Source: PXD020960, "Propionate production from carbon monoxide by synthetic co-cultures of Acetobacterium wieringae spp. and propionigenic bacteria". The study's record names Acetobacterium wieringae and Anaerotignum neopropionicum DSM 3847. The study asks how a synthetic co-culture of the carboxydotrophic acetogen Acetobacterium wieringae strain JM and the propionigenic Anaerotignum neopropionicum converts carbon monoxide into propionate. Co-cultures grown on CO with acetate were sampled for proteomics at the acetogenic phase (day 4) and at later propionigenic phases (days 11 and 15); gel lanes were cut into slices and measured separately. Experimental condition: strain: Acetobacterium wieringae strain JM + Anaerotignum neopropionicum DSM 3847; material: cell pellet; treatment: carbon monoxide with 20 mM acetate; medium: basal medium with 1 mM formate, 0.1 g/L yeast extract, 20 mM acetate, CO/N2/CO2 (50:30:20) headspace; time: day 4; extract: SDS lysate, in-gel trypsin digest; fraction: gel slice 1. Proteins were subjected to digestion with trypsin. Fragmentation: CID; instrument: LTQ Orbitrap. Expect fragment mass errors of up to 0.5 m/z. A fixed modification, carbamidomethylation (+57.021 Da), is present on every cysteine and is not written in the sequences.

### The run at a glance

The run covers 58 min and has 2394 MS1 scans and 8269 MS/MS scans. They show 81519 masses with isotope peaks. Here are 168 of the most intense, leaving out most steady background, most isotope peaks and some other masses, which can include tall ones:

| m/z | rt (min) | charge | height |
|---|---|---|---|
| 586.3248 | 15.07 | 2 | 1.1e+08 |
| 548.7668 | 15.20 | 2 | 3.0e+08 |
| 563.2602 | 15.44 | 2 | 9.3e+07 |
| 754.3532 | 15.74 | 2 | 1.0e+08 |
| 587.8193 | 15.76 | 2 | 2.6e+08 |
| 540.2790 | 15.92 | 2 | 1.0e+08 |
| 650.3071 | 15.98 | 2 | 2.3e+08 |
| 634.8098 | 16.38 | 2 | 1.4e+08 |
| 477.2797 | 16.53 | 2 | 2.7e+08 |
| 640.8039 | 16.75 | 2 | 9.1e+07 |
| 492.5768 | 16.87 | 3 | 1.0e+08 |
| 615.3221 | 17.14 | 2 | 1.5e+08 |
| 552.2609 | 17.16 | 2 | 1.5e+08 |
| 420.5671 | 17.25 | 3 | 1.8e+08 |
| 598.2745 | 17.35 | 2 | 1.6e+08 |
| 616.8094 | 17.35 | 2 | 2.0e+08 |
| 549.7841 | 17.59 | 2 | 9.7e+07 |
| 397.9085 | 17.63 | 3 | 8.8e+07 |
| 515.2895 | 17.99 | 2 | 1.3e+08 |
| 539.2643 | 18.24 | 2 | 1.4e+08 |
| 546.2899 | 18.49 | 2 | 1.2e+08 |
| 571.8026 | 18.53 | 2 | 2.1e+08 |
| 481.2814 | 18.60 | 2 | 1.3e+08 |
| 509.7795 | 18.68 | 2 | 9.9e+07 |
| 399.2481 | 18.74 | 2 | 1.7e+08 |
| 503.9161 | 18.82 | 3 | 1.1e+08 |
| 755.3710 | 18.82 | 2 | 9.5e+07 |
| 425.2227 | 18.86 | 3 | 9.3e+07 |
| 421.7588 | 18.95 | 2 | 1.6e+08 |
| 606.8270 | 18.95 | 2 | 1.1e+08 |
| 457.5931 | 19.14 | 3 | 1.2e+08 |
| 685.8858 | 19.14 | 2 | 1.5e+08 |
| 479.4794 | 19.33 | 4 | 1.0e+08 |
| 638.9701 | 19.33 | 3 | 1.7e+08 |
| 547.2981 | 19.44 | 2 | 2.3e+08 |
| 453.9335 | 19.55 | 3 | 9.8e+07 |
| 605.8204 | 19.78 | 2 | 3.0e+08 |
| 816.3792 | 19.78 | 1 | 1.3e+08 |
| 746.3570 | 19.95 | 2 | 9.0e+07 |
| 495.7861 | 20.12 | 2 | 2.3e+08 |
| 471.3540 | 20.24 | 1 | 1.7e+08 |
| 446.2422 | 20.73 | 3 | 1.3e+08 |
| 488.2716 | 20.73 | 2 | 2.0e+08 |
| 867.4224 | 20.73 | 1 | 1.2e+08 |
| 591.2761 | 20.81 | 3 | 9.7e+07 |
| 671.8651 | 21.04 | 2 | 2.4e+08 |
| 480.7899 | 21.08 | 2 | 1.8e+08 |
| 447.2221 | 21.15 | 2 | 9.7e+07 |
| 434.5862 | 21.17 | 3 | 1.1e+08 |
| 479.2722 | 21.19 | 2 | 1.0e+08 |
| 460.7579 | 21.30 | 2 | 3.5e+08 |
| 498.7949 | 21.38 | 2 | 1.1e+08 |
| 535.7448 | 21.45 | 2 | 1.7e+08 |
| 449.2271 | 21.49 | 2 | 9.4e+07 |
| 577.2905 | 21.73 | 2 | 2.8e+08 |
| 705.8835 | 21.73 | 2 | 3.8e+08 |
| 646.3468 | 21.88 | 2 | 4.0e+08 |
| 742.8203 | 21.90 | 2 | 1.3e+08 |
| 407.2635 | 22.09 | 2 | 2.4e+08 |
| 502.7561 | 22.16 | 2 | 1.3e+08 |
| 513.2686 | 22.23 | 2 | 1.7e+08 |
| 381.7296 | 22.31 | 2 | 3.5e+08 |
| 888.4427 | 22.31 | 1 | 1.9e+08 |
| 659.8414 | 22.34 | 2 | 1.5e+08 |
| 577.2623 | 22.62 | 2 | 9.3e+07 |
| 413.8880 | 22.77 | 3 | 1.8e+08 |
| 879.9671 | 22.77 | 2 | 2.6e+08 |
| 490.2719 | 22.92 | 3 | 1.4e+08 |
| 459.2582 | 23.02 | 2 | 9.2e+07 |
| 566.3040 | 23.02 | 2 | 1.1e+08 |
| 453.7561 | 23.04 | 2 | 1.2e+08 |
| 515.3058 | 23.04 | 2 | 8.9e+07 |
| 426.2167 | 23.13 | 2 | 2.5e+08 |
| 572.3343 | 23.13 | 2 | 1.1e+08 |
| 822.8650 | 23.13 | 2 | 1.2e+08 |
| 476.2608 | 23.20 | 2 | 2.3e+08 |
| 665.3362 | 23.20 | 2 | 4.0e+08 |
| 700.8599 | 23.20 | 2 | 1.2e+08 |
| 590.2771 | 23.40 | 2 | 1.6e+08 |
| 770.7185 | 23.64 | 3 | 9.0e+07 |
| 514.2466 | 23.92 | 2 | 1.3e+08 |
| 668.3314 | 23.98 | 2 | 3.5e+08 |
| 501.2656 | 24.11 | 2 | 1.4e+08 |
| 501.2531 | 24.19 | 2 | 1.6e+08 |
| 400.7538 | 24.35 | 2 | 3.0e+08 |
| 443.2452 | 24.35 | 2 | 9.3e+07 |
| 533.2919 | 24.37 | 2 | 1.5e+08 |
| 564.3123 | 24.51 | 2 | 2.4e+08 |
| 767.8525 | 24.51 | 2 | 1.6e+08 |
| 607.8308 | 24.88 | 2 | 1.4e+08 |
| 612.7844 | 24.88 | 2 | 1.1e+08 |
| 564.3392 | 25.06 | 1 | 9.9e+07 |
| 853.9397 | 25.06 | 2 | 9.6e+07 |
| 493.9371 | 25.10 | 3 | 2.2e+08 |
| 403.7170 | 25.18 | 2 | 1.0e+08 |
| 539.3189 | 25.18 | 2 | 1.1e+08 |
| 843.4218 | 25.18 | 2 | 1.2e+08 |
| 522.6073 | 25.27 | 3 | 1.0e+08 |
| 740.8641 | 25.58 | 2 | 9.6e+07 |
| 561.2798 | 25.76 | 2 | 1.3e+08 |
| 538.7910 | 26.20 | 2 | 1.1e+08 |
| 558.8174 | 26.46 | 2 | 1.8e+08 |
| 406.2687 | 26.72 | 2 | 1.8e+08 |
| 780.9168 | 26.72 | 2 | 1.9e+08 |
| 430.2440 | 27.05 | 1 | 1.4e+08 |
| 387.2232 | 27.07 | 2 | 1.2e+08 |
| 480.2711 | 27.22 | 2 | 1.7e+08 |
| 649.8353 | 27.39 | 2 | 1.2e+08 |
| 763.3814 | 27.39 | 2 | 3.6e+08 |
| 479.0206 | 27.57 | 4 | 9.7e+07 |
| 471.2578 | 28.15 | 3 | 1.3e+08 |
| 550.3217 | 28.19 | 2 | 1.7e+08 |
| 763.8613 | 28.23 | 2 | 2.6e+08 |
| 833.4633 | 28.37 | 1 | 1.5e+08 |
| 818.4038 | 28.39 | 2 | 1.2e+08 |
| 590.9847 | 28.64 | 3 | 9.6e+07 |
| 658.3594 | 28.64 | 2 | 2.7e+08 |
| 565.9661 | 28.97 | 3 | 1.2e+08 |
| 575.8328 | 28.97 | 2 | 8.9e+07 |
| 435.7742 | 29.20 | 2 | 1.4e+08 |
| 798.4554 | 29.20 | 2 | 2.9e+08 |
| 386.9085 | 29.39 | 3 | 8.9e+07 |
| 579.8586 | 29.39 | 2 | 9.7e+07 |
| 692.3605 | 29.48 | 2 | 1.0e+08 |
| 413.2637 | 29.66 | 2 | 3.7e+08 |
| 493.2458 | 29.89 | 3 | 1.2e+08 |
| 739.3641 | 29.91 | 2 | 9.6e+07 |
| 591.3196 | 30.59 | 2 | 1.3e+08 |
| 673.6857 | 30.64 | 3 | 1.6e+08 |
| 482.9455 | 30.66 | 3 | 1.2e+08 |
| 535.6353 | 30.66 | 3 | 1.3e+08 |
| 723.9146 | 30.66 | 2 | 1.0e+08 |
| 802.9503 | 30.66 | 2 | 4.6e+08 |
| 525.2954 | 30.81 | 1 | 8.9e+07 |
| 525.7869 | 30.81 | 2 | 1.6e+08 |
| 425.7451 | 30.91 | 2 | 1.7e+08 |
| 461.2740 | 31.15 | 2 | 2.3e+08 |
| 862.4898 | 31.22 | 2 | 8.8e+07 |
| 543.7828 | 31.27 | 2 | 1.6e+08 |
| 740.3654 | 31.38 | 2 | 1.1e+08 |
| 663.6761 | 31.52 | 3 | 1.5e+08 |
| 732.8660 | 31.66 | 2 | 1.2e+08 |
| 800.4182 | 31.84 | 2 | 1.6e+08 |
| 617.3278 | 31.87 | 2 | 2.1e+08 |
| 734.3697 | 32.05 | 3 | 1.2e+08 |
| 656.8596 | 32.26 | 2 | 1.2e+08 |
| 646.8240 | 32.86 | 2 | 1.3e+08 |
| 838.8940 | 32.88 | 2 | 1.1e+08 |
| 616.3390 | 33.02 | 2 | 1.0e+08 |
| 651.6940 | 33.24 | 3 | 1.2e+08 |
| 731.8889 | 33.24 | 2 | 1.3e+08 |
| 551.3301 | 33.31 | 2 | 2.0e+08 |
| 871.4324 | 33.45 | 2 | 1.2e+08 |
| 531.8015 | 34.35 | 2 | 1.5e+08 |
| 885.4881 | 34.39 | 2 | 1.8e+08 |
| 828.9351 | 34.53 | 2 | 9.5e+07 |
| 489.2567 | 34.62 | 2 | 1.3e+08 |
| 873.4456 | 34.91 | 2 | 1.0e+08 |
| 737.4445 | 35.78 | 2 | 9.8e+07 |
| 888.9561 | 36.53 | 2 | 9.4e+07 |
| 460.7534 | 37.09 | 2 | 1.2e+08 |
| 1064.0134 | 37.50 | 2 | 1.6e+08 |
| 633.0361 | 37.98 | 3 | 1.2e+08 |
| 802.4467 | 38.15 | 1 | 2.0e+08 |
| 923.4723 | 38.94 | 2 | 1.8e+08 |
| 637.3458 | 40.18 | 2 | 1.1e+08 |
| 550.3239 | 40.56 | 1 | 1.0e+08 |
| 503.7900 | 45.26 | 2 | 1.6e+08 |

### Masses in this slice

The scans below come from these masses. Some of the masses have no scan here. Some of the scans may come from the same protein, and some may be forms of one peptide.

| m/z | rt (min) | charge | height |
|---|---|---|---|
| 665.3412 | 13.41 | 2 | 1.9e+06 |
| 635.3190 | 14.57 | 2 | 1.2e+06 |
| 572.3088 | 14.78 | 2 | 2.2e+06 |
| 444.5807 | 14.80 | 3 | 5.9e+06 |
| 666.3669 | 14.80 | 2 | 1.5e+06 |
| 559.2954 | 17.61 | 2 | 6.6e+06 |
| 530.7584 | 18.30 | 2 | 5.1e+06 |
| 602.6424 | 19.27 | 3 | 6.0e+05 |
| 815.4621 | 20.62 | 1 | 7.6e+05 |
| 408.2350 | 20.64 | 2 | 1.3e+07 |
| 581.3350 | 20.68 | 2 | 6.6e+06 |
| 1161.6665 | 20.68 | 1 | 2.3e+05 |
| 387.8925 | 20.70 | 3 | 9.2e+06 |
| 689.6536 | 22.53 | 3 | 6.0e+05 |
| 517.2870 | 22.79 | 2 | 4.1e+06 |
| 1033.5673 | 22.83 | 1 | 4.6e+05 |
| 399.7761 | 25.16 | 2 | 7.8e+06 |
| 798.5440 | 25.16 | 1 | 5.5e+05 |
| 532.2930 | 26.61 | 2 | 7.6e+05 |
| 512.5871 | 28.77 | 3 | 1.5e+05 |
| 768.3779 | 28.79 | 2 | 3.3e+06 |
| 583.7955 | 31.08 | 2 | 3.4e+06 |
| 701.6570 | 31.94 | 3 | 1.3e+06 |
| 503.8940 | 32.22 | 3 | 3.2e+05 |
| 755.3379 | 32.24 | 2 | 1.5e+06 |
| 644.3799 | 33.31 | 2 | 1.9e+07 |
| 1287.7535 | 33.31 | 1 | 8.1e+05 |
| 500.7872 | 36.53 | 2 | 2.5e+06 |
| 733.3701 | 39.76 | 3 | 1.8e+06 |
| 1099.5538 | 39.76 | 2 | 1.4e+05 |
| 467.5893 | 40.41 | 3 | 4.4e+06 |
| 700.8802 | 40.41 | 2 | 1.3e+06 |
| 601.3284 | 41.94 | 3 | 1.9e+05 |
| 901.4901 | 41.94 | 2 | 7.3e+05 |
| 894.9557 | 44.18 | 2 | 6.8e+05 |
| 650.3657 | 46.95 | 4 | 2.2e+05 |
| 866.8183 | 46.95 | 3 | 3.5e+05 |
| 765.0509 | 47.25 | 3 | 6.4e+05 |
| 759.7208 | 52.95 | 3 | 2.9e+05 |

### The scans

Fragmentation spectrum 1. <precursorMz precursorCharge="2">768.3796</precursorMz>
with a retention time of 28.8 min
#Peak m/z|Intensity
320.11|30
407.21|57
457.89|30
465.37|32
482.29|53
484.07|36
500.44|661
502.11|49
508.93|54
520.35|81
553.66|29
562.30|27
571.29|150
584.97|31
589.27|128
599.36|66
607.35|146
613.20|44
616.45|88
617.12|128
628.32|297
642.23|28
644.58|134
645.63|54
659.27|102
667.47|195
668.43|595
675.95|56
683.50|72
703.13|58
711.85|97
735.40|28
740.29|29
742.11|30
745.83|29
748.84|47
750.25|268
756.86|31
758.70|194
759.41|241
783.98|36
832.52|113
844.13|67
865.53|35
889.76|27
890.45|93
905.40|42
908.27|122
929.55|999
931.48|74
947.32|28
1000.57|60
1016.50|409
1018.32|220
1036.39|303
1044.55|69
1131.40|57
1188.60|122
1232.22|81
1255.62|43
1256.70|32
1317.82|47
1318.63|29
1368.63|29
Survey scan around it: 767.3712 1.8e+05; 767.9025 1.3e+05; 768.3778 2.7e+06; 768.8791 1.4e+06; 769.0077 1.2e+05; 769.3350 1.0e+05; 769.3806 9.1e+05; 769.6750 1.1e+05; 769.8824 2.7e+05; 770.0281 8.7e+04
What each peak is:
y(6): 500.44
y(7): 571.29
y(8): 628.32
y(10): 832.52
y(11): 929.55
y(11)^2+: 465.37
y(12): 1016.50
y(12)^2+: 508.93
y(14): 1188.60
y(15)^2+: 668.43
y(16)^2+: 711.85
b(5): 520.35
b(6): 607.35
b(9): 908.27
b(11): 1036.39
y(6)-H2O: 482.29
b(6)-H2O: 589.27
b(9)-H2O: 890.45
b(10)-H2O: 947.32
b(11)-H2O: 1018.32
a(3): 320.11
precursor-H2O^2+: 759.41
Peptide candidates:
  ISFGDSPGFGAPGGAAK - 99%
Source protein: Ferredoxin (LNN31_11350, A0ABY6HCS3)

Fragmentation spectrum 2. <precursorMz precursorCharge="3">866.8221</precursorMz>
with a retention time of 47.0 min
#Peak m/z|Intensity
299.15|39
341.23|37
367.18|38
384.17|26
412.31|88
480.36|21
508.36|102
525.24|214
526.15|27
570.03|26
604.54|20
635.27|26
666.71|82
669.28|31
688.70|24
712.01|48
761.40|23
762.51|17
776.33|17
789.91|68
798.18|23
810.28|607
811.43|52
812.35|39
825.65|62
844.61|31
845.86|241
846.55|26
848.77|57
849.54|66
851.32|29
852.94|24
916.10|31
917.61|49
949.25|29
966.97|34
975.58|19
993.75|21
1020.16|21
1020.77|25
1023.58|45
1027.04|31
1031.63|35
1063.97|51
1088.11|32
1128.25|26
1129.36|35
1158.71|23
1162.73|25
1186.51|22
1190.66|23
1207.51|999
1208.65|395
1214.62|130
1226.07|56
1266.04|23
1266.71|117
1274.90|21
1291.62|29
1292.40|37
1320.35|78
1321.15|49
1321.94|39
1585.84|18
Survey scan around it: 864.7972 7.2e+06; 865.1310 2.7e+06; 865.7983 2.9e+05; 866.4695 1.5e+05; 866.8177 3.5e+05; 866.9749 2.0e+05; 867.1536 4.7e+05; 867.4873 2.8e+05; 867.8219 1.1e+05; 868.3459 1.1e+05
What each peak is:
y(12): 1266.71
y(13)^2+: 712.01
y(14)^2+: 761.40
y(14)^3+: 508.36
y(15)^2+: 789.91
y(16)^2+: 825.65
y(18)^2+: 917.61
y(19)^2+: 966.97
y(20)^2+: 1023.58
y(24)^2+: 1214.62
y(24)^3+: 810.28
b(11): 1020.77
b(14)^2+: 666.71
y(3)-H2O: 299.15
b(13)-H2O: 1158.71
a(6): 525.24
Peptide candidates:
  AVPADVIVIAAGVRPAFNFTQGSGIK - 90%
Source protein: FAD-dependent oxidoreductase (LNN31_09570, A0ABY6HC42)

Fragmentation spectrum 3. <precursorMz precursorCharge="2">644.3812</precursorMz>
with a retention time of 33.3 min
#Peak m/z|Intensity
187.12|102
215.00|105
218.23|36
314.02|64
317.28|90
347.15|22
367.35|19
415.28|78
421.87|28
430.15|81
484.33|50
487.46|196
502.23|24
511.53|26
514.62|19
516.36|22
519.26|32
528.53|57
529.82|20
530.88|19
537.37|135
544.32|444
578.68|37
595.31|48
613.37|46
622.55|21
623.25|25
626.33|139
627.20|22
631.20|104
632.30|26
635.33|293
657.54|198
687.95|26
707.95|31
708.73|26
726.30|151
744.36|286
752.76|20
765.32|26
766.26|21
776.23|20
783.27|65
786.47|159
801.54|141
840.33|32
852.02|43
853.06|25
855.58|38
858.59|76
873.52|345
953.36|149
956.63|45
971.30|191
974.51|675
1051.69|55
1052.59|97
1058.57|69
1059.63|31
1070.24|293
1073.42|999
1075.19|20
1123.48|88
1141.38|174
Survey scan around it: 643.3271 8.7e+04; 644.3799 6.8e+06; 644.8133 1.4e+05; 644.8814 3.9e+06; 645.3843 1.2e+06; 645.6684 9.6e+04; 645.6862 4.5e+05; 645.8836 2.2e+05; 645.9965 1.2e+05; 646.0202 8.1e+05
What each peak is:
y(2): 218.23
y(3): 317.28
y(4): 430.15
y(5): 487.46
y(6): 544.32
y(7): 657.54
y(8): 786.47
y(9): 873.52
y(10): 974.51
y(11): 1073.42
y(11)^2+: 537.37
b(2): 215.00
b(3): 314.02
b(4): 415.28
b(5): 502.23
b(6): 631.20
b(7): 744.36
b(8): 801.54
b(9): 858.59
b(10): 971.30
b(12): 1141.38
y(9)-H2O: 855.58
y(10)-H2O: 956.63
b(5)-H2O: 484.33
b(6)-H2O: 613.37
b(7)-H2O: 726.30
b(8)-H2O: 783.27
b(9)-H2O: 840.33
b(10)-H2O: 953.36
b(11)-H2O: 1052.59
b(12)-H2O: 1123.48
a(2): 187.12
precursor-H2O^2+: 635.33
b(6) 13C: 632.30
Peptide candidates:
  TIVTSELGGLVAK - 99%
Source protein: Phosphoglucomutase (LNN31_01180, A0ABY6HFD0)

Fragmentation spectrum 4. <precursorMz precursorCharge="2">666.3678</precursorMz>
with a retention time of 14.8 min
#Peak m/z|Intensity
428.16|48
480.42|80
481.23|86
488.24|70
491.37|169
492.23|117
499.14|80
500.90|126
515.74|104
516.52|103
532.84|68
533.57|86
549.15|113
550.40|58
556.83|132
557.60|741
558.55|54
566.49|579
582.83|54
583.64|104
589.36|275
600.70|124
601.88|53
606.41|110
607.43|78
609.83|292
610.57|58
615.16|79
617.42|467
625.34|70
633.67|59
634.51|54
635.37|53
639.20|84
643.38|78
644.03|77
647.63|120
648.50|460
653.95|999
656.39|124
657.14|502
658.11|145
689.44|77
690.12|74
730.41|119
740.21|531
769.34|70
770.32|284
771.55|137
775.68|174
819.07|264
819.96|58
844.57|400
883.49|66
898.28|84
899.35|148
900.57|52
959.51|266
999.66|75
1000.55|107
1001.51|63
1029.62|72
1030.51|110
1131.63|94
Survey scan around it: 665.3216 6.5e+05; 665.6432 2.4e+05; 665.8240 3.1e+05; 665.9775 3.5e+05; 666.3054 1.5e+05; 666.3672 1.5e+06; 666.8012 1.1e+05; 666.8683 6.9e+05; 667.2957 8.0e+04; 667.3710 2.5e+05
What each peak is:
y(5): 617.42
y(6): 730.41
y(7): 844.57
y(8): 959.51
y(8)^2+: 480.42
y(9): 1030.51
y(10): 1131.63
y(10)^2+: 566.49
y(11)^2+: 609.83
b(5): 488.24
b(10): 1029.62
precursor-H2O^2+: 657.14
Peptide candidates:
  ISTADNITNVKR - 99%
Source protein: Leucine--tRNA ligase (leuS, A0A136WFN1, Anaerotignum neopropionicum)

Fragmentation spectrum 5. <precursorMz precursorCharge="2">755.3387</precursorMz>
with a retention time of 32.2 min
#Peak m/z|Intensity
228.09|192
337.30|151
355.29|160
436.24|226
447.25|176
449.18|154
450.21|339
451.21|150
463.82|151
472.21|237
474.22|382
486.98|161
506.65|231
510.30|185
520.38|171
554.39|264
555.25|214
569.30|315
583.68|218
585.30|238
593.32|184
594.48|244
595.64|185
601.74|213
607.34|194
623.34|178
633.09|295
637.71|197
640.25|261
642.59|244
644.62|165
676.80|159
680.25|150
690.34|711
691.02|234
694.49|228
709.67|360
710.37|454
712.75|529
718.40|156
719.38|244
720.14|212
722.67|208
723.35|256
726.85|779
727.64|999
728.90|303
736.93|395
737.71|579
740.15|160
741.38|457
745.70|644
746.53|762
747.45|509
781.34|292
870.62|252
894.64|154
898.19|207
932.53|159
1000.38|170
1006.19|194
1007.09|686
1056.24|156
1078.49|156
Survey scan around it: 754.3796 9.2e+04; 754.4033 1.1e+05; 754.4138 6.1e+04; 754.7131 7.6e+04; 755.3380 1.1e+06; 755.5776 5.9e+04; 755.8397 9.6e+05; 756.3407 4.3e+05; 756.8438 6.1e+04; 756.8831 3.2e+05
What each peak is:
y(4): 436.24
y(6): 594.48
y(7): 741.38
y(8): 870.62
b(5): 640.25
y(5)-NH3: 520.38
precursor-H2O^2+: 746.53
Peptide candidates:
  FYTDLEFGTGGM[Oxidation]R - 90%
Source protein: Phosphoglucomutase (LNN31_01180, A0ABY6HFD0)

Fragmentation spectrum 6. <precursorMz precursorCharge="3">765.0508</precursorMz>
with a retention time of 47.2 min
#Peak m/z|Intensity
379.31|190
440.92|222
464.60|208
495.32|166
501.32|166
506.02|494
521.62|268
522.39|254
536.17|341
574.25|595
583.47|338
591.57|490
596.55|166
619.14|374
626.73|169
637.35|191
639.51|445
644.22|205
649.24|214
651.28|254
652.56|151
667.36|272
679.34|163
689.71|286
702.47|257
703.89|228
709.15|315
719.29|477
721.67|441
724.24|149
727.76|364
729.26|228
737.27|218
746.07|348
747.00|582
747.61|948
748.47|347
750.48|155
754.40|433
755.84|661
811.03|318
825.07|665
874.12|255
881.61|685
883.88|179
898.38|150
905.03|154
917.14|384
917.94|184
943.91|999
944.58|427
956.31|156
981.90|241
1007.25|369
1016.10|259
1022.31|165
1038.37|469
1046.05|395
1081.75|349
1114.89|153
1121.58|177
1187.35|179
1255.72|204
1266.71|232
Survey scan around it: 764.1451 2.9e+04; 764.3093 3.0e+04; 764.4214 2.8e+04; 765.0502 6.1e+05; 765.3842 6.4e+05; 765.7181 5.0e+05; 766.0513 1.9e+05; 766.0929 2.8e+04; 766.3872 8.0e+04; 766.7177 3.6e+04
What each peak is:
y(6): 644.22
y(7)^2+: 379.31
y(13)^2+: 637.35
y(18)^2+: 881.61
y(21)^2+: 1016.10
b(11): 1121.58
b(20)^2+: 981.90
b(21)^2+: 1038.37
Peptide candidates:
  VYGPDGGQM[Oxidation]VTASADALIAEIAK - 90%
Source protein: Phosphoglucomutase (LNN31_01180, A0ABY6HFD0)

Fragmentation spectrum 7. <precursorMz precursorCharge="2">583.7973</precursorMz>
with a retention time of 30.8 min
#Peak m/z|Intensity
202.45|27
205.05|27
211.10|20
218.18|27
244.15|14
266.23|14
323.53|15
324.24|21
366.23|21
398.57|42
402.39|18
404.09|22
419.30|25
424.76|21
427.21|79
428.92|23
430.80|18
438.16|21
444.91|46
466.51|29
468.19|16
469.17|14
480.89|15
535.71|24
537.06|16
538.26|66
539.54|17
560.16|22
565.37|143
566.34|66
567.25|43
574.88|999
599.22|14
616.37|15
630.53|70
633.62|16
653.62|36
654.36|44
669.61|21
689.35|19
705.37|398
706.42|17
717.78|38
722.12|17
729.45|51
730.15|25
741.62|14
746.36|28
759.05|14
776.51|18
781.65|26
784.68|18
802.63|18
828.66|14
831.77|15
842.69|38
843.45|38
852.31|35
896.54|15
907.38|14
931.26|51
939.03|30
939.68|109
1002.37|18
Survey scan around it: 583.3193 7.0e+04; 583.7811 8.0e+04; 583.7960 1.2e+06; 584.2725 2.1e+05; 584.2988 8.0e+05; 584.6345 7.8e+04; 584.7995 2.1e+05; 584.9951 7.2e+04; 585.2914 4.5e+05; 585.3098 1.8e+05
What each peak is:
y(2): 218.18
y(4): 404.09
y(7): 705.37
y(8): 852.31
y(9): 939.68
b(2)-NH3: 211.10
b(7)-NH3: 746.36
precursor-H2O^2+: 574.88
y(7) 13C: 706.42
Peptide candidates:
  QVSFPGFADAK - 99%
Source protein: Phosphoglucomutase (LNN31_01180, A0ABY6HFD0)

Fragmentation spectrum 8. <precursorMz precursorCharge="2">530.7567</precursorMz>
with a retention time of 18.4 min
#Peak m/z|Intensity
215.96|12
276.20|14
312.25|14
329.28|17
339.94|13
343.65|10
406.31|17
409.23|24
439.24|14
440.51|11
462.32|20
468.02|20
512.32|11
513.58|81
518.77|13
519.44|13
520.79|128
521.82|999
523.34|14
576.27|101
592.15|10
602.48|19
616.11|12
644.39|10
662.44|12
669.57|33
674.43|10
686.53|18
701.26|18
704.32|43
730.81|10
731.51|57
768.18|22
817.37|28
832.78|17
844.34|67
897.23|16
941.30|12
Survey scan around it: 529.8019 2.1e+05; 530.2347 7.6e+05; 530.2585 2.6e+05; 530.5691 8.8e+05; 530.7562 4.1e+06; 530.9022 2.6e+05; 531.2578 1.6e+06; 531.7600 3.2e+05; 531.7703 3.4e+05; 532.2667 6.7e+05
What each peak is:
y(3): 462.32
y(4): 576.27
y(5): 704.32
y(6): 817.37
y(6)^2+: 409.23
b(6)-NH3: 768.18
precursor-H2O^2+: 521.82
Peptide candidates:
  QDIQNWEK - 99%
Source protein: Phosphoglucomutase (LNN31_01180, A0ABY6HFD0)

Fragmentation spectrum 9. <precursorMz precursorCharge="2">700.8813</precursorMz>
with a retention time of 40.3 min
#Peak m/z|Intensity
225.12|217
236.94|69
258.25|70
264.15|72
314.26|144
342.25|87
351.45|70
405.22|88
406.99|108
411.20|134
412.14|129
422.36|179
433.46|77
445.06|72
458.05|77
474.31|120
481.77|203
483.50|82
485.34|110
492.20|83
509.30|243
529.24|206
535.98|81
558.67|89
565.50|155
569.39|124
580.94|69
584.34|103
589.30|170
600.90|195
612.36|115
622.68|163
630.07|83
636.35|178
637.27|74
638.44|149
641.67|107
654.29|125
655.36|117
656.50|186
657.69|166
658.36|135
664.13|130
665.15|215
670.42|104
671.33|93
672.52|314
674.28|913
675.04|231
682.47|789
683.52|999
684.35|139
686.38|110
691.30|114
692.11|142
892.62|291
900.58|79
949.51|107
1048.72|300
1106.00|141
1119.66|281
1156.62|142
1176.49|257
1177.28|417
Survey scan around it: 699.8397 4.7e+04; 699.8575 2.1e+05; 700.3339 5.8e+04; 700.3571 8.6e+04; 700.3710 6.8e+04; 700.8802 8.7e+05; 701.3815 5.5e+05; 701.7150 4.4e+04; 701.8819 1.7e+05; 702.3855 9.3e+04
What each peak is:
y(3): 351.45
y(5): 565.50
y(8): 892.62
y(10): 1048.72
y(11): 1119.66
b(2): 225.12
b(6): 509.30
b(10): 949.51
b(3)-H2O: 264.15
precursor-H2O^2+: 692.11
Peptide candidates:
  SHGAGVLDVLTGFK - 99%
Source protein: Phosphoglucomutase (LNN31_01180, A0ABY6HFD0)

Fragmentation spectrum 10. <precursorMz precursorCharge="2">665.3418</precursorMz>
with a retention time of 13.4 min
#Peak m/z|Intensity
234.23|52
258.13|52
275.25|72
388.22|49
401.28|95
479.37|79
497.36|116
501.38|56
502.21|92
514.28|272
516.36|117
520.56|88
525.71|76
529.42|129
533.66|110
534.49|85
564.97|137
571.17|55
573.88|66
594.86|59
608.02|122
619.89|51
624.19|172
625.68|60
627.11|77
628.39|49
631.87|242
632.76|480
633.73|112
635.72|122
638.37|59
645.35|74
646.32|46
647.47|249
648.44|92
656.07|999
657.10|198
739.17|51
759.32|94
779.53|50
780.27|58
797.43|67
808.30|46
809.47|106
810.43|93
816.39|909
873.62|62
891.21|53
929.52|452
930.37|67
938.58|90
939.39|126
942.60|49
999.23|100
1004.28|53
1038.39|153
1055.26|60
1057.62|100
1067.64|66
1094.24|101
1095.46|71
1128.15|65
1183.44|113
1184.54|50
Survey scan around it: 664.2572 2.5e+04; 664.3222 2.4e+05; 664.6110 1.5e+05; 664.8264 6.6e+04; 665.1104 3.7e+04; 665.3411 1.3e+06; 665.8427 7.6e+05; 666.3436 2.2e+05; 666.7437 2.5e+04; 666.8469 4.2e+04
What each peak is:
y(2): 275.25
y(3): 388.22
y(4): 516.36
y(5): 645.35
y(6): 759.32
y(7): 816.39
y(8): 929.52
y(9): 1057.62
y(9)^2+: 529.42
y(10)^2+: 564.97
b(4): 401.28
b(5): 514.28
b(6): 571.17
b(11): 1183.44
y(2)-NH3: 258.13
y(5)-NH3: 628.39
b(5)-NH3: 497.36
b(8)-NH3: 797.43
precursor-H2O^2+: 656.07
y(8) 13C: 930.37
b(11) 13C: 1184.54
Peptide candidates:
  SNAQIGNEQIQK - 99%
Source protein: Methyl-accepting chemotaxis protein (LNN31_07295, A0ABY6HI60)

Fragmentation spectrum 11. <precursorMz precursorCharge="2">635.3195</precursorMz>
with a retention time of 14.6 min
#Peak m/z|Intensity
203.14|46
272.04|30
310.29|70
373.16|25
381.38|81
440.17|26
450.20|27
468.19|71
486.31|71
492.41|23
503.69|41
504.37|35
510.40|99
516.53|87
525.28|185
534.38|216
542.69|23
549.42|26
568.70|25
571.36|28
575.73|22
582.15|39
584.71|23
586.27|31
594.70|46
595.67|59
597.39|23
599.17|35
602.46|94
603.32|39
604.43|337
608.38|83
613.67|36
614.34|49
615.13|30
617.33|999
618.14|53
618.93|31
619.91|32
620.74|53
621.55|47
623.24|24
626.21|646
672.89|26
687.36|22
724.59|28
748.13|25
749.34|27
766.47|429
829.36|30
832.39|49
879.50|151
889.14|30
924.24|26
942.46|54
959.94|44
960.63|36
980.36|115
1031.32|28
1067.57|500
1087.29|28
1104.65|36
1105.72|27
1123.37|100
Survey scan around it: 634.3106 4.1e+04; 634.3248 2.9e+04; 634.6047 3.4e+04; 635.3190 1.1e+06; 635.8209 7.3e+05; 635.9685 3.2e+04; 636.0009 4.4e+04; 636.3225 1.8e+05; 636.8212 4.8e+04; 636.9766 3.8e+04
What each peak is:
y(2): 310.29
y(3): 381.38
y(4): 510.40
y(6): 766.47
y(7): 879.50
y(8): 980.36
y(9): 1067.57
y(9)^2+: 534.38
b(2): 203.14
b(5): 504.37
b(9): 960.63
b(10): 1123.37
y(6)-NH3: 749.34
y(9)-H2O^2+: 525.28
b(4)-H2O: 373.16
b(5)-H2O: 486.31
b(6)-H2O: 614.34
b(9)-H2O: 942.46
a(6): 604.43
precursor-H2O^2+: 626.21
Peptide candidates:
  TTSTLQQEAYK - 99%
Source protein: DNA topoisomerase 1 (topA, A0ABY6HJP3)

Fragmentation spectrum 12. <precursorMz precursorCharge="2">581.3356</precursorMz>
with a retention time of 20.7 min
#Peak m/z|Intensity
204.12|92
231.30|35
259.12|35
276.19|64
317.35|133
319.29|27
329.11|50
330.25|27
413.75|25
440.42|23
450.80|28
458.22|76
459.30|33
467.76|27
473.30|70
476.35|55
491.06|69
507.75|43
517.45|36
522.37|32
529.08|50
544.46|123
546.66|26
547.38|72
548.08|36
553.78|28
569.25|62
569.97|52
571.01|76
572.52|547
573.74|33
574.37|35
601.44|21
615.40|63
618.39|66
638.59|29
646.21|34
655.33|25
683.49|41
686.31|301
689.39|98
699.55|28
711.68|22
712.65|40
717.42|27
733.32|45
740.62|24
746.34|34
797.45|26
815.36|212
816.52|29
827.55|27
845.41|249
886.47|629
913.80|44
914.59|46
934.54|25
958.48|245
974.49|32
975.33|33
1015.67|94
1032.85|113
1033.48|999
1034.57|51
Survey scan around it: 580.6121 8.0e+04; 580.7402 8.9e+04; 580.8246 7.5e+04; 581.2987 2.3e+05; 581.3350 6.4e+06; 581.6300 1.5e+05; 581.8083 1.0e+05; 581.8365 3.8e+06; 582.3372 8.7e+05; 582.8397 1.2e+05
What each peak is:
y(2): 204.12
y(3): 317.35
y(5): 473.30
y(6): 544.46
y(7): 615.40
y(8): 686.31
y(9): 815.36
y(10): 886.47
y(11): 1033.48
b(2): 276.19
b(4): 476.35
b(5): 547.38
b(6): 618.39
b(7): 689.39
b(8): 746.34
b(9): 845.41
b(10): 958.48
b(11): 1015.67
y(9)-H2O: 797.45
b(2)-NH3: 259.12
b(3)-H2O: 329.11
b(4)-H2O: 458.22
b(6)-NH3: 601.44
b(9)-H2O: 827.55
a(3): 319.29
precursor-H2O^2+: 572.52
y(9) 13C: 816.52
y(11) 13C: 1034.57
Peptide candidates:
  KFAEAAAGVLGK - 99%
Source protein: Phosphoglucomutase (LNN31_01180, A0ABY6HFD0)

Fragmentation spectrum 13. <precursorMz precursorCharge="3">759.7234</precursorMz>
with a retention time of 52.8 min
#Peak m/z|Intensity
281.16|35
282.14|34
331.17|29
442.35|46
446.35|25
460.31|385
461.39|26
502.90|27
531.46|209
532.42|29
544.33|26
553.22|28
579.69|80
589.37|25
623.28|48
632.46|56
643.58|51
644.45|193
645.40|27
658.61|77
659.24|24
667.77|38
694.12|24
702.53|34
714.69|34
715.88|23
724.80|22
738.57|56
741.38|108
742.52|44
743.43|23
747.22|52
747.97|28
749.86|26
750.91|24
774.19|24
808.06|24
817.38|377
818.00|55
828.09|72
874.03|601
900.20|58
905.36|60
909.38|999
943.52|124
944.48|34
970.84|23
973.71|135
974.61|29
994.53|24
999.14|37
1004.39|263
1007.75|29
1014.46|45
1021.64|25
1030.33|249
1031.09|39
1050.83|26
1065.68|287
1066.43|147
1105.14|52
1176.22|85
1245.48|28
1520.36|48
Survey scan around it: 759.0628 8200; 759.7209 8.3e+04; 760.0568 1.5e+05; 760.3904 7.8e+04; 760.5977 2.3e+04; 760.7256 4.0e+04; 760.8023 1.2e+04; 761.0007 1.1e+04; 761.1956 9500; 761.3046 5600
Against scan 6, the neutral mass is about 15.98 Da lighter. Shared peaks include that scan's y(6). Shifted by that mass, divided by the ion's charge: scan 6's b(20)^2+ to 973.71, b(21)^2+ to 1030.33.
What each peak is:
y(3): 331.17
y(4): 460.31
y(5): 531.46
y(6): 644.45
y(9): 943.52
y(10): 1014.46
b(6): 589.37
b(8): 774.19
b(9): 905.36
b(10): 1004.39
b(11)^2+: 553.22
b(12): 1176.22
b(13)^2+: 632.46
b(14)^2+: 667.77
b(17)^2+: 817.38
b(19)^2+: 909.38
b(20)^2+: 973.71
b(21)^2+: 1030.33
b(22)^2+: 1065.68
b(12)-H2O^2+: 579.69
y(4) 13C: 461.39
y(5) 13C: 532.42
y(6) 13C: 645.40
y(9) 13C: 944.48
Peptide candidates:
  VYGPDGGQMVTASADALIAEIAK - 99%
Source protein: Phosphoglucomutase (LNN31_01180, A0ABY6HFD0)

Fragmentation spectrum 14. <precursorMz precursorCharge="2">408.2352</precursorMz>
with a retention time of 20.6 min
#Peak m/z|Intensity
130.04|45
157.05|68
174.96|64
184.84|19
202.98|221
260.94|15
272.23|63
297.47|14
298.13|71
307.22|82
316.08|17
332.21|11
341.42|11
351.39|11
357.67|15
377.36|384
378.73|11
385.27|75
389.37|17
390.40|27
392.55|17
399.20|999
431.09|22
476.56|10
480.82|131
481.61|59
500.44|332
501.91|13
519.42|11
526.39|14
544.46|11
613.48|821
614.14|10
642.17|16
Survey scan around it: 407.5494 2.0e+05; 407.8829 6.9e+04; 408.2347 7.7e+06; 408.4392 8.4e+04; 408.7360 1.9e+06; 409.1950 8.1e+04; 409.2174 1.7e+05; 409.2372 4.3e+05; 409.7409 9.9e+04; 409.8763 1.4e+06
What each peak is:
y(2): 272.23
y(3): 385.27
y(4): 500.44
y(5): 613.48
y(5)^2+: 307.22
b(2): 202.98
b(4): 431.09
y(1)-H2O: 157.05
b(3)-H2O: 298.13
precursor-H2O^2+: 399.20
Peptide candidates:
  TTIDLPR - 99%
Source protein: Phosphoglucomutase (LNN31_01180, A0ABY6HFD0)

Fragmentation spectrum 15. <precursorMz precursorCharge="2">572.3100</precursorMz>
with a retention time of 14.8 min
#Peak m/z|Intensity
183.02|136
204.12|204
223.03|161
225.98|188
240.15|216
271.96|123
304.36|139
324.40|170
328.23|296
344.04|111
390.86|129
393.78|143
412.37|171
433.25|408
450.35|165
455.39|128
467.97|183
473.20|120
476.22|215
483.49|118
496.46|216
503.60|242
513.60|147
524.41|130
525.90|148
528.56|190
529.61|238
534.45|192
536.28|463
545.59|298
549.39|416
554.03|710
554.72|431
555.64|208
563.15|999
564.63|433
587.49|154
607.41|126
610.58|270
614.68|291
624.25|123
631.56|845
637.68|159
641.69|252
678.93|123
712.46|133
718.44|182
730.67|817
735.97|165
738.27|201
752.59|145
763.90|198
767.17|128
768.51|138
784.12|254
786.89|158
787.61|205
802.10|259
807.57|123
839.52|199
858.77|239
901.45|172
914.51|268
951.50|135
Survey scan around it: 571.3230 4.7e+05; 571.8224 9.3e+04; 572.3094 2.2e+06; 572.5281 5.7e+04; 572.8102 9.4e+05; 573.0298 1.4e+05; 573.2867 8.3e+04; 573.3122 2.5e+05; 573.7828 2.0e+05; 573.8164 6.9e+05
What each peak is:
y(4): 503.60
y(5): 631.56
y(6): 730.67
y(7): 858.77
b(5): 513.60
b(5)-NH3: 496.46
precursor-H2O^2+: 563.15
Peptide candidates:
  VGEQVQNTIR - 90%
Source protein: Nickel import system ATP-binding protein NikD (FXB42_09945, A0A5D0WKE2)

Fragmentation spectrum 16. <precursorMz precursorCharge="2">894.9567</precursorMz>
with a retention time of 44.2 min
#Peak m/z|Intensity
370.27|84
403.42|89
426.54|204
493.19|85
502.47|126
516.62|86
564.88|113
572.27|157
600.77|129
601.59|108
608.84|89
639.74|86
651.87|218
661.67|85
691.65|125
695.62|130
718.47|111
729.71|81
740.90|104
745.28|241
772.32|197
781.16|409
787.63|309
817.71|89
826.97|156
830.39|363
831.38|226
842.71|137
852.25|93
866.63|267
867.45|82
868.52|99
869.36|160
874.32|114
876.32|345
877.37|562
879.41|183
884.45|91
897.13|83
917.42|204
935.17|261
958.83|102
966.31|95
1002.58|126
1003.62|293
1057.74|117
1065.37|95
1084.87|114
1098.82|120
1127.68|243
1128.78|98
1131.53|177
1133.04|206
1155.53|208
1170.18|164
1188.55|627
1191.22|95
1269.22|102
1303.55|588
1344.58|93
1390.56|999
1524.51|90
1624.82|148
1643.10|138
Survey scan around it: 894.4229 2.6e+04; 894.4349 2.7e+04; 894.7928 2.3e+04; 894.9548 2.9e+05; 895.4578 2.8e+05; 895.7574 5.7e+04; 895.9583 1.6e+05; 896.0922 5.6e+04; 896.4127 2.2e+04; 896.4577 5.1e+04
What each peak is:
y(6): 787.63
y(8): 1003.62
y(9): 1131.53
y(10): 1188.55
y(11): 1303.55
y(12): 1390.56
y(13)^2+: 745.28
y(14)^2+: 781.16
y(7)-H2O: 884.45
b(9)-H2O: 869.36
b(15)-H2O: 1624.82
y(8)^2+ or y(4): 502.47
Peptide candidates:
  LDAVSDGQTDWVELLK - 99%
Source protein: DNA topoisomerase 1 (topA, A0ABY6HJP3)

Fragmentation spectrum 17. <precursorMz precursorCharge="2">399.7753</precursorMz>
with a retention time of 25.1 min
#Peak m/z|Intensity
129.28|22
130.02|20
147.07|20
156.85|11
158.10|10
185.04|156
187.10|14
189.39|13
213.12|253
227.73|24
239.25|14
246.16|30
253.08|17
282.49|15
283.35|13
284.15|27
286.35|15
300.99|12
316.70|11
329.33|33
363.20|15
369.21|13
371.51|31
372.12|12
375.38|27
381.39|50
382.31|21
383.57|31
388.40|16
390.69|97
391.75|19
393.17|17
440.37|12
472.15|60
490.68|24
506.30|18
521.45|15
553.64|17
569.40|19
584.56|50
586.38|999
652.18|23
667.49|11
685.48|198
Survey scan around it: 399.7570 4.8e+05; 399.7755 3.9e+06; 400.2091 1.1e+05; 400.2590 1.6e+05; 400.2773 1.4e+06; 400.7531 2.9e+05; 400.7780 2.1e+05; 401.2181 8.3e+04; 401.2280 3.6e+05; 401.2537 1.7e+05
What each peak is:
y(2): 246.16
y(5): 586.38
y(6): 685.48
b(2): 213.12
y(1)-NH3: 130.02
a(2): 185.04
precursor-H2O^2+: 390.69
Peptide candidates:
  IVNLIVK - 99%
Source protein: Leucine--tRNA ligase (leuS, A0A136WFN1, Anaerotignum neopropionicum)

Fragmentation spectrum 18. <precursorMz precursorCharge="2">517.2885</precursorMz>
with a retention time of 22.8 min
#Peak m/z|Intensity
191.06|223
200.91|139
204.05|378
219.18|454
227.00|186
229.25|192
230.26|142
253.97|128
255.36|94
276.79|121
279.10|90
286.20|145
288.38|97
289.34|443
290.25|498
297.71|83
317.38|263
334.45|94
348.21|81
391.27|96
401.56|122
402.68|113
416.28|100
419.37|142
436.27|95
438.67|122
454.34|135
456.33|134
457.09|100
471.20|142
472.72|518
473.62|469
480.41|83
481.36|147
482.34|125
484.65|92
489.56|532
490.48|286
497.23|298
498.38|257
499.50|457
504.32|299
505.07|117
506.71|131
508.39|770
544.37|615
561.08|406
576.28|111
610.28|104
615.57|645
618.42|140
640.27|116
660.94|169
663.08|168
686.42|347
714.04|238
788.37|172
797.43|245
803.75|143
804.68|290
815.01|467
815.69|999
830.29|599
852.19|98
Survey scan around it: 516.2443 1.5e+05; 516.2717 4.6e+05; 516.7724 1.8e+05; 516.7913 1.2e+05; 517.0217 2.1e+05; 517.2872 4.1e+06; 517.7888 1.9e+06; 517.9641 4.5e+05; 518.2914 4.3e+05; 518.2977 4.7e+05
Relative to scan 12, this peptide measures about 128.09 Da lighter. Shared peaks include that scan's y(2), y(3), y(6), y(7), y(8) and y(9). Moved by the same mass: that scan's b(4) to 348.21 (b(3) here), b(5) to 419.37 (b(4) here), b(8) to 618.42 (b(7) here), b(10) to 830.29 (b(9) here).
What each peak is:
y(2): 204.05
y(3): 317.38
y(4): 416.28
y(6): 544.37
y(7): 615.57
y(8): 686.42
y(9): 815.69
b(2): 219.18
b(3): 348.21
b(4): 419.37
b(7): 618.42
b(9): 830.29
a(2): 191.06
a(4): 391.27
precursor-H2O^2+: 508.39
Peptide candidates:
  FAEAAAGVLGK - 99%
Source protein: Phosphoglucomutase (LNN31_01180, A0ABY6HFD0)

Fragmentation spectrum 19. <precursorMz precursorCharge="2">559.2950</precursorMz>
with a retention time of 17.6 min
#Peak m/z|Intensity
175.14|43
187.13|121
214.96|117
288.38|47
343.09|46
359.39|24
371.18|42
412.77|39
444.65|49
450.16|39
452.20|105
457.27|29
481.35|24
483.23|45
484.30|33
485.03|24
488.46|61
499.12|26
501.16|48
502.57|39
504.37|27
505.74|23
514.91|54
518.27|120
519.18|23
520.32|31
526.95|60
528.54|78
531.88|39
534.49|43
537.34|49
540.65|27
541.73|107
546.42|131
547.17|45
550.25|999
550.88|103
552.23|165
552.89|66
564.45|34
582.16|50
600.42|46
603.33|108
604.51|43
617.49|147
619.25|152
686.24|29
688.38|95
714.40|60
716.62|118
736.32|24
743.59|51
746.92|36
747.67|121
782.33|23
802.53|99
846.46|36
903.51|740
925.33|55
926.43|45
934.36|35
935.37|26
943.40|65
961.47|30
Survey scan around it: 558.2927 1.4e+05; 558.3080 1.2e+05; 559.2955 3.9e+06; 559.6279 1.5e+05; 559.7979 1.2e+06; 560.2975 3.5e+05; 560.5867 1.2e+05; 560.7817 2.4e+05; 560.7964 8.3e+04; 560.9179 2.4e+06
What each peak is:
y(1): 175.14
y(3): 359.39
y(4): 488.46
y(5): 617.49
y(6): 688.38
y(7): 802.53
y(8): 903.51
y(8)^2+: 452.20
b(2): 214.96
b(9): 943.40
y(5)-NH3: 600.42
b(5)-H2O: 483.23
a(2): 187.13
precursor-H2O^2+: 550.25
Peptide candidates:
  TITNAEEAIR - 98%
Source protein: DNA topoisomerase 1 (topA, A0ABY6HJP3)

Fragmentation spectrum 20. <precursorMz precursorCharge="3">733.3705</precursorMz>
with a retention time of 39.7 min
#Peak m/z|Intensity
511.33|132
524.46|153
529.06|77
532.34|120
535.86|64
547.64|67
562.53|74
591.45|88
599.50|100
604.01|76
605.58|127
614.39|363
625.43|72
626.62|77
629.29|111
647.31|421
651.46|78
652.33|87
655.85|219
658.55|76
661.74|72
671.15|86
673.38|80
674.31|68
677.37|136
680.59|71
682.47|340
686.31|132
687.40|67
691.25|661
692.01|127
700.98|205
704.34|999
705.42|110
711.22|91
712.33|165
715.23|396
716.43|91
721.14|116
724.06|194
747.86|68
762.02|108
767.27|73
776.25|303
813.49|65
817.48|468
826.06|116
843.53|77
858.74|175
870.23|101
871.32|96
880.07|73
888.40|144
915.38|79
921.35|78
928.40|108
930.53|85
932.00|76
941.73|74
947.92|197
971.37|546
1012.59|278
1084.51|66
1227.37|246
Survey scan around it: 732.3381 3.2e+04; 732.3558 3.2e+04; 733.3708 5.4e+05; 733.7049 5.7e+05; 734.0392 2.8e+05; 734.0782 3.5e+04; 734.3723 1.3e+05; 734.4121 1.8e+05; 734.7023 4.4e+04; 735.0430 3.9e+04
What each peak is:
y(4): 532.34
y(5): 647.31
y(6): 704.34
y(7): 817.48
y(8): 888.40
y(11)^2+: 614.39
y(12)^2+: 671.15
b(10): 971.37
b(12)^2+: 599.50
b(13)^2+: 655.85
b(14)^2+: 691.25
b(15)^2+: 747.86
b(16)^2+: 776.25
b(19)^2+: 947.92
b(20)^2+: 1012.59
y(5)-H2O: 629.29
y(6)-H2O: 686.31
b(14)-H2O^2+: 682.47
y(6) 13C: 705.42
Peptide candidates:
  GAGKNDDSILPELAIGDDLER - 99%
Source protein: DNA topoisomerase 1 (topA, A0ABY6HJP3)

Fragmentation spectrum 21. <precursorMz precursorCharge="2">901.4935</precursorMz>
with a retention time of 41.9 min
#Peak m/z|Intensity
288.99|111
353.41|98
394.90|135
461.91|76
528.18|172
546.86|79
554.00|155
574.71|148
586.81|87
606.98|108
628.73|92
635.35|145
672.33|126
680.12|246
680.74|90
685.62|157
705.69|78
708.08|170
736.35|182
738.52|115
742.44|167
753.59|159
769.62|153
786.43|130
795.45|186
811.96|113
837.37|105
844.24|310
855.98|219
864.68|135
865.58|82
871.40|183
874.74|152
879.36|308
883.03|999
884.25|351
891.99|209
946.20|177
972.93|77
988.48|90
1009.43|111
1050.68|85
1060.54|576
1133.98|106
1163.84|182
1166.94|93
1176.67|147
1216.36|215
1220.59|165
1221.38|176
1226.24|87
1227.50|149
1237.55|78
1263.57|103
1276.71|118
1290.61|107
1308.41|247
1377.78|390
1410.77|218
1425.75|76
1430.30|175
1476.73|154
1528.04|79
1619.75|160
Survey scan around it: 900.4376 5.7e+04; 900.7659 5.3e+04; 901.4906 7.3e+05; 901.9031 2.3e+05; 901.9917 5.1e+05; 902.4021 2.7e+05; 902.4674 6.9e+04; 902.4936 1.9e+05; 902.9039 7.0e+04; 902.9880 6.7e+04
What each peak is:
y(6): 680.12
y(8): 864.68
y(10): 1060.54
y(12): 1290.61
y(13): 1377.78
y(14): 1476.73
y(15)^2+: 795.45
b(7): 742.44
b(10): 1009.43
b(12): 1237.55
y(8) 13C: 865.58
Peptide candidates:
  VLLVSDDPVALDATFAR - 99%
Source protein: Ferredoxin (LNN31_11350, A0ABY6HCS3)

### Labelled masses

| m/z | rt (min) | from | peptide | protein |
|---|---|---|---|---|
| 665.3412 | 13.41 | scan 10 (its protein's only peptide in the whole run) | SNAQIGNEQIQK | Methyl-accepting chemotaxis protein (A0ABY6HI60) (rests on one peptide) |
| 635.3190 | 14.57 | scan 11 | TTSTLQQEAYK | topA |
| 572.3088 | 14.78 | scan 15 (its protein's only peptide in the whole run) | VGEQVQNTIR | Nickel import system ATP-binding protein NikD (A0A5D0WKE2) (rests on one peptide) |
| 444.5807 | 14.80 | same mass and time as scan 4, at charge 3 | ISTADNITNVKR | leuS |
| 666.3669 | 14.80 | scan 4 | ISTADNITNVKR | leuS |
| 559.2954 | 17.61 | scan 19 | TITNAEEAIR | topA |
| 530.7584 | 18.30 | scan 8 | QDIQNWEK | Phosphoglucomutase (A0ABY6HFD0) |
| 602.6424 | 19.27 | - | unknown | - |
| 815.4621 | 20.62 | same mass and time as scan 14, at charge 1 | TTIDLPR | Phosphoglucomutase (A0ABY6HFD0) |
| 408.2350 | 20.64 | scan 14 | TTIDLPR | Phosphoglucomutase (A0ABY6HFD0) |
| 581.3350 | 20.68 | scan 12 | KFAEAAAGVLGK | Phosphoglucomutase (A0ABY6HFD0) |
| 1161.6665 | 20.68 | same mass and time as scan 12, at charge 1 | KFAEAAAGVLGK | Phosphoglucomutase (A0ABY6HFD0) |
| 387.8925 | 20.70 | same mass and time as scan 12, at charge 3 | KFAEAAAGVLGK | Phosphoglucomutase (A0ABY6HFD0) |
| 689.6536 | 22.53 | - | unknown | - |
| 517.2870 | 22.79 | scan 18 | FAEAAAGVLGK | Phosphoglucomutase (A0ABY6HFD0) |
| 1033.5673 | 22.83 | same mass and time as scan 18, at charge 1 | FAEAAAGVLGK | Phosphoglucomutase (A0ABY6HFD0) |
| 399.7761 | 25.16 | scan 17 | IVNLIVK | leuS |
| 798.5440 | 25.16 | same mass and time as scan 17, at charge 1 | IVNLIVK | leuS |
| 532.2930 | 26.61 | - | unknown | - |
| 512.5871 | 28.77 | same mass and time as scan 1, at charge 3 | ISFGDSPGFGAPGGAAK | Ferredoxin (A0ABY6HCS3) |
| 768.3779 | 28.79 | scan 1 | ISFGDSPGFGAPGGAAK | Ferredoxin (A0ABY6HCS3) |
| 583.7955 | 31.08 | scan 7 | QVSFPGFADAK | Phosphoglucomutase (A0ABY6HFD0) |
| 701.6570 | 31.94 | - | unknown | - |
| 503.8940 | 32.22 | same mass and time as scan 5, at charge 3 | FYTDLEFGTGGM[Oxidation]R | Phosphoglucomutase (A0ABY6HFD0) |
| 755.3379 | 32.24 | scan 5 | FYTDLEFGTGGM[Oxidation]R | Phosphoglucomutase (A0ABY6HFD0) |
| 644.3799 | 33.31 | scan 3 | TIVTSELGGLVAK | Phosphoglucomutase (A0ABY6HFD0) |
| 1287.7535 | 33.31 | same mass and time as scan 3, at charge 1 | TIVTSELGGLVAK | Phosphoglucomutase (A0ABY6HFD0) |
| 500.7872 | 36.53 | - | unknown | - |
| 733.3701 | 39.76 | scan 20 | GAGKNDDSILPELAIGDDLER | topA |
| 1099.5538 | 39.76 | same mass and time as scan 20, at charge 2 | GAGKNDDSILPELAIGDDLER | topA |
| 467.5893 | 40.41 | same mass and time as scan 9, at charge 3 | SHGAGVLDVLTGFK | Phosphoglucomutase (A0ABY6HFD0) |
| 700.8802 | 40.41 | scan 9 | SHGAGVLDVLTGFK | Phosphoglucomutase (A0ABY6HFD0) |
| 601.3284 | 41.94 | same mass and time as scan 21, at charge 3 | VLLVSDDPVALDATFAR | Ferredoxin (A0ABY6HCS3) |
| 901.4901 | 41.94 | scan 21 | VLLVSDDPVALDATFAR | Ferredoxin (A0ABY6HCS3) |
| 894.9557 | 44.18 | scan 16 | LDAVSDGQTDWVELLK | topA |
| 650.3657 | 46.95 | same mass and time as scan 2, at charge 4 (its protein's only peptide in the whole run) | AVPADVIVIAAGVRPAFNFTQGSGIK | FAD-dependent oxidoreductase (A0ABY6HC42) (rests on one peptide) |
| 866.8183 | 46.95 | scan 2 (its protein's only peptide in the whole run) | AVPADVIVIAAGVRPAFNFTQGSGIK | FAD-dependent oxidoreductase (A0ABY6HC42) (rests on one peptide) |
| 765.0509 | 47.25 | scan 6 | VYGPDGGQM[Oxidation]VTASADALIAEIAK | Phosphoglucomutase (A0ABY6HFD0) |
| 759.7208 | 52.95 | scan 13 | VYGPDGGQMVTASADALIAEIAK | Phosphoglucomutase (A0ABY6HFD0) |

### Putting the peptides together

- Scans 1 and 21: 2 peptides of Ferredoxin (LNN31_11350, A0ABY6HCS3). These scans cover residues 83-99 and 230-246 of its 391 residues.
- Scans 3, 5, 6, 7, 8, 9, 12, 13, 14 and 18: 9 peptides of Phosphoglucomutase (LNN31_01180, A0ABY6HFD0). These scans cover residues 37-49, 78-85, 99-110, 156-178, 348-374, 474-484 and 505-511 of its 565 residues.
- Scans 4 and 17: 2 peptides of Leucine--tRNA ligase (leuS, A0A136WFN1, Anaerotignum neopropionicum). These scans cover residues 98-109 and 797-803 of its 803 residues.
- Scans 11, 16, 19 and 20: 4 peptides of DNA topoisomerase 1 (topA, A0ABY6HJP3). These scans cover residues 219-228, 257-267, 421-441 and 530-545 of its 689 residues.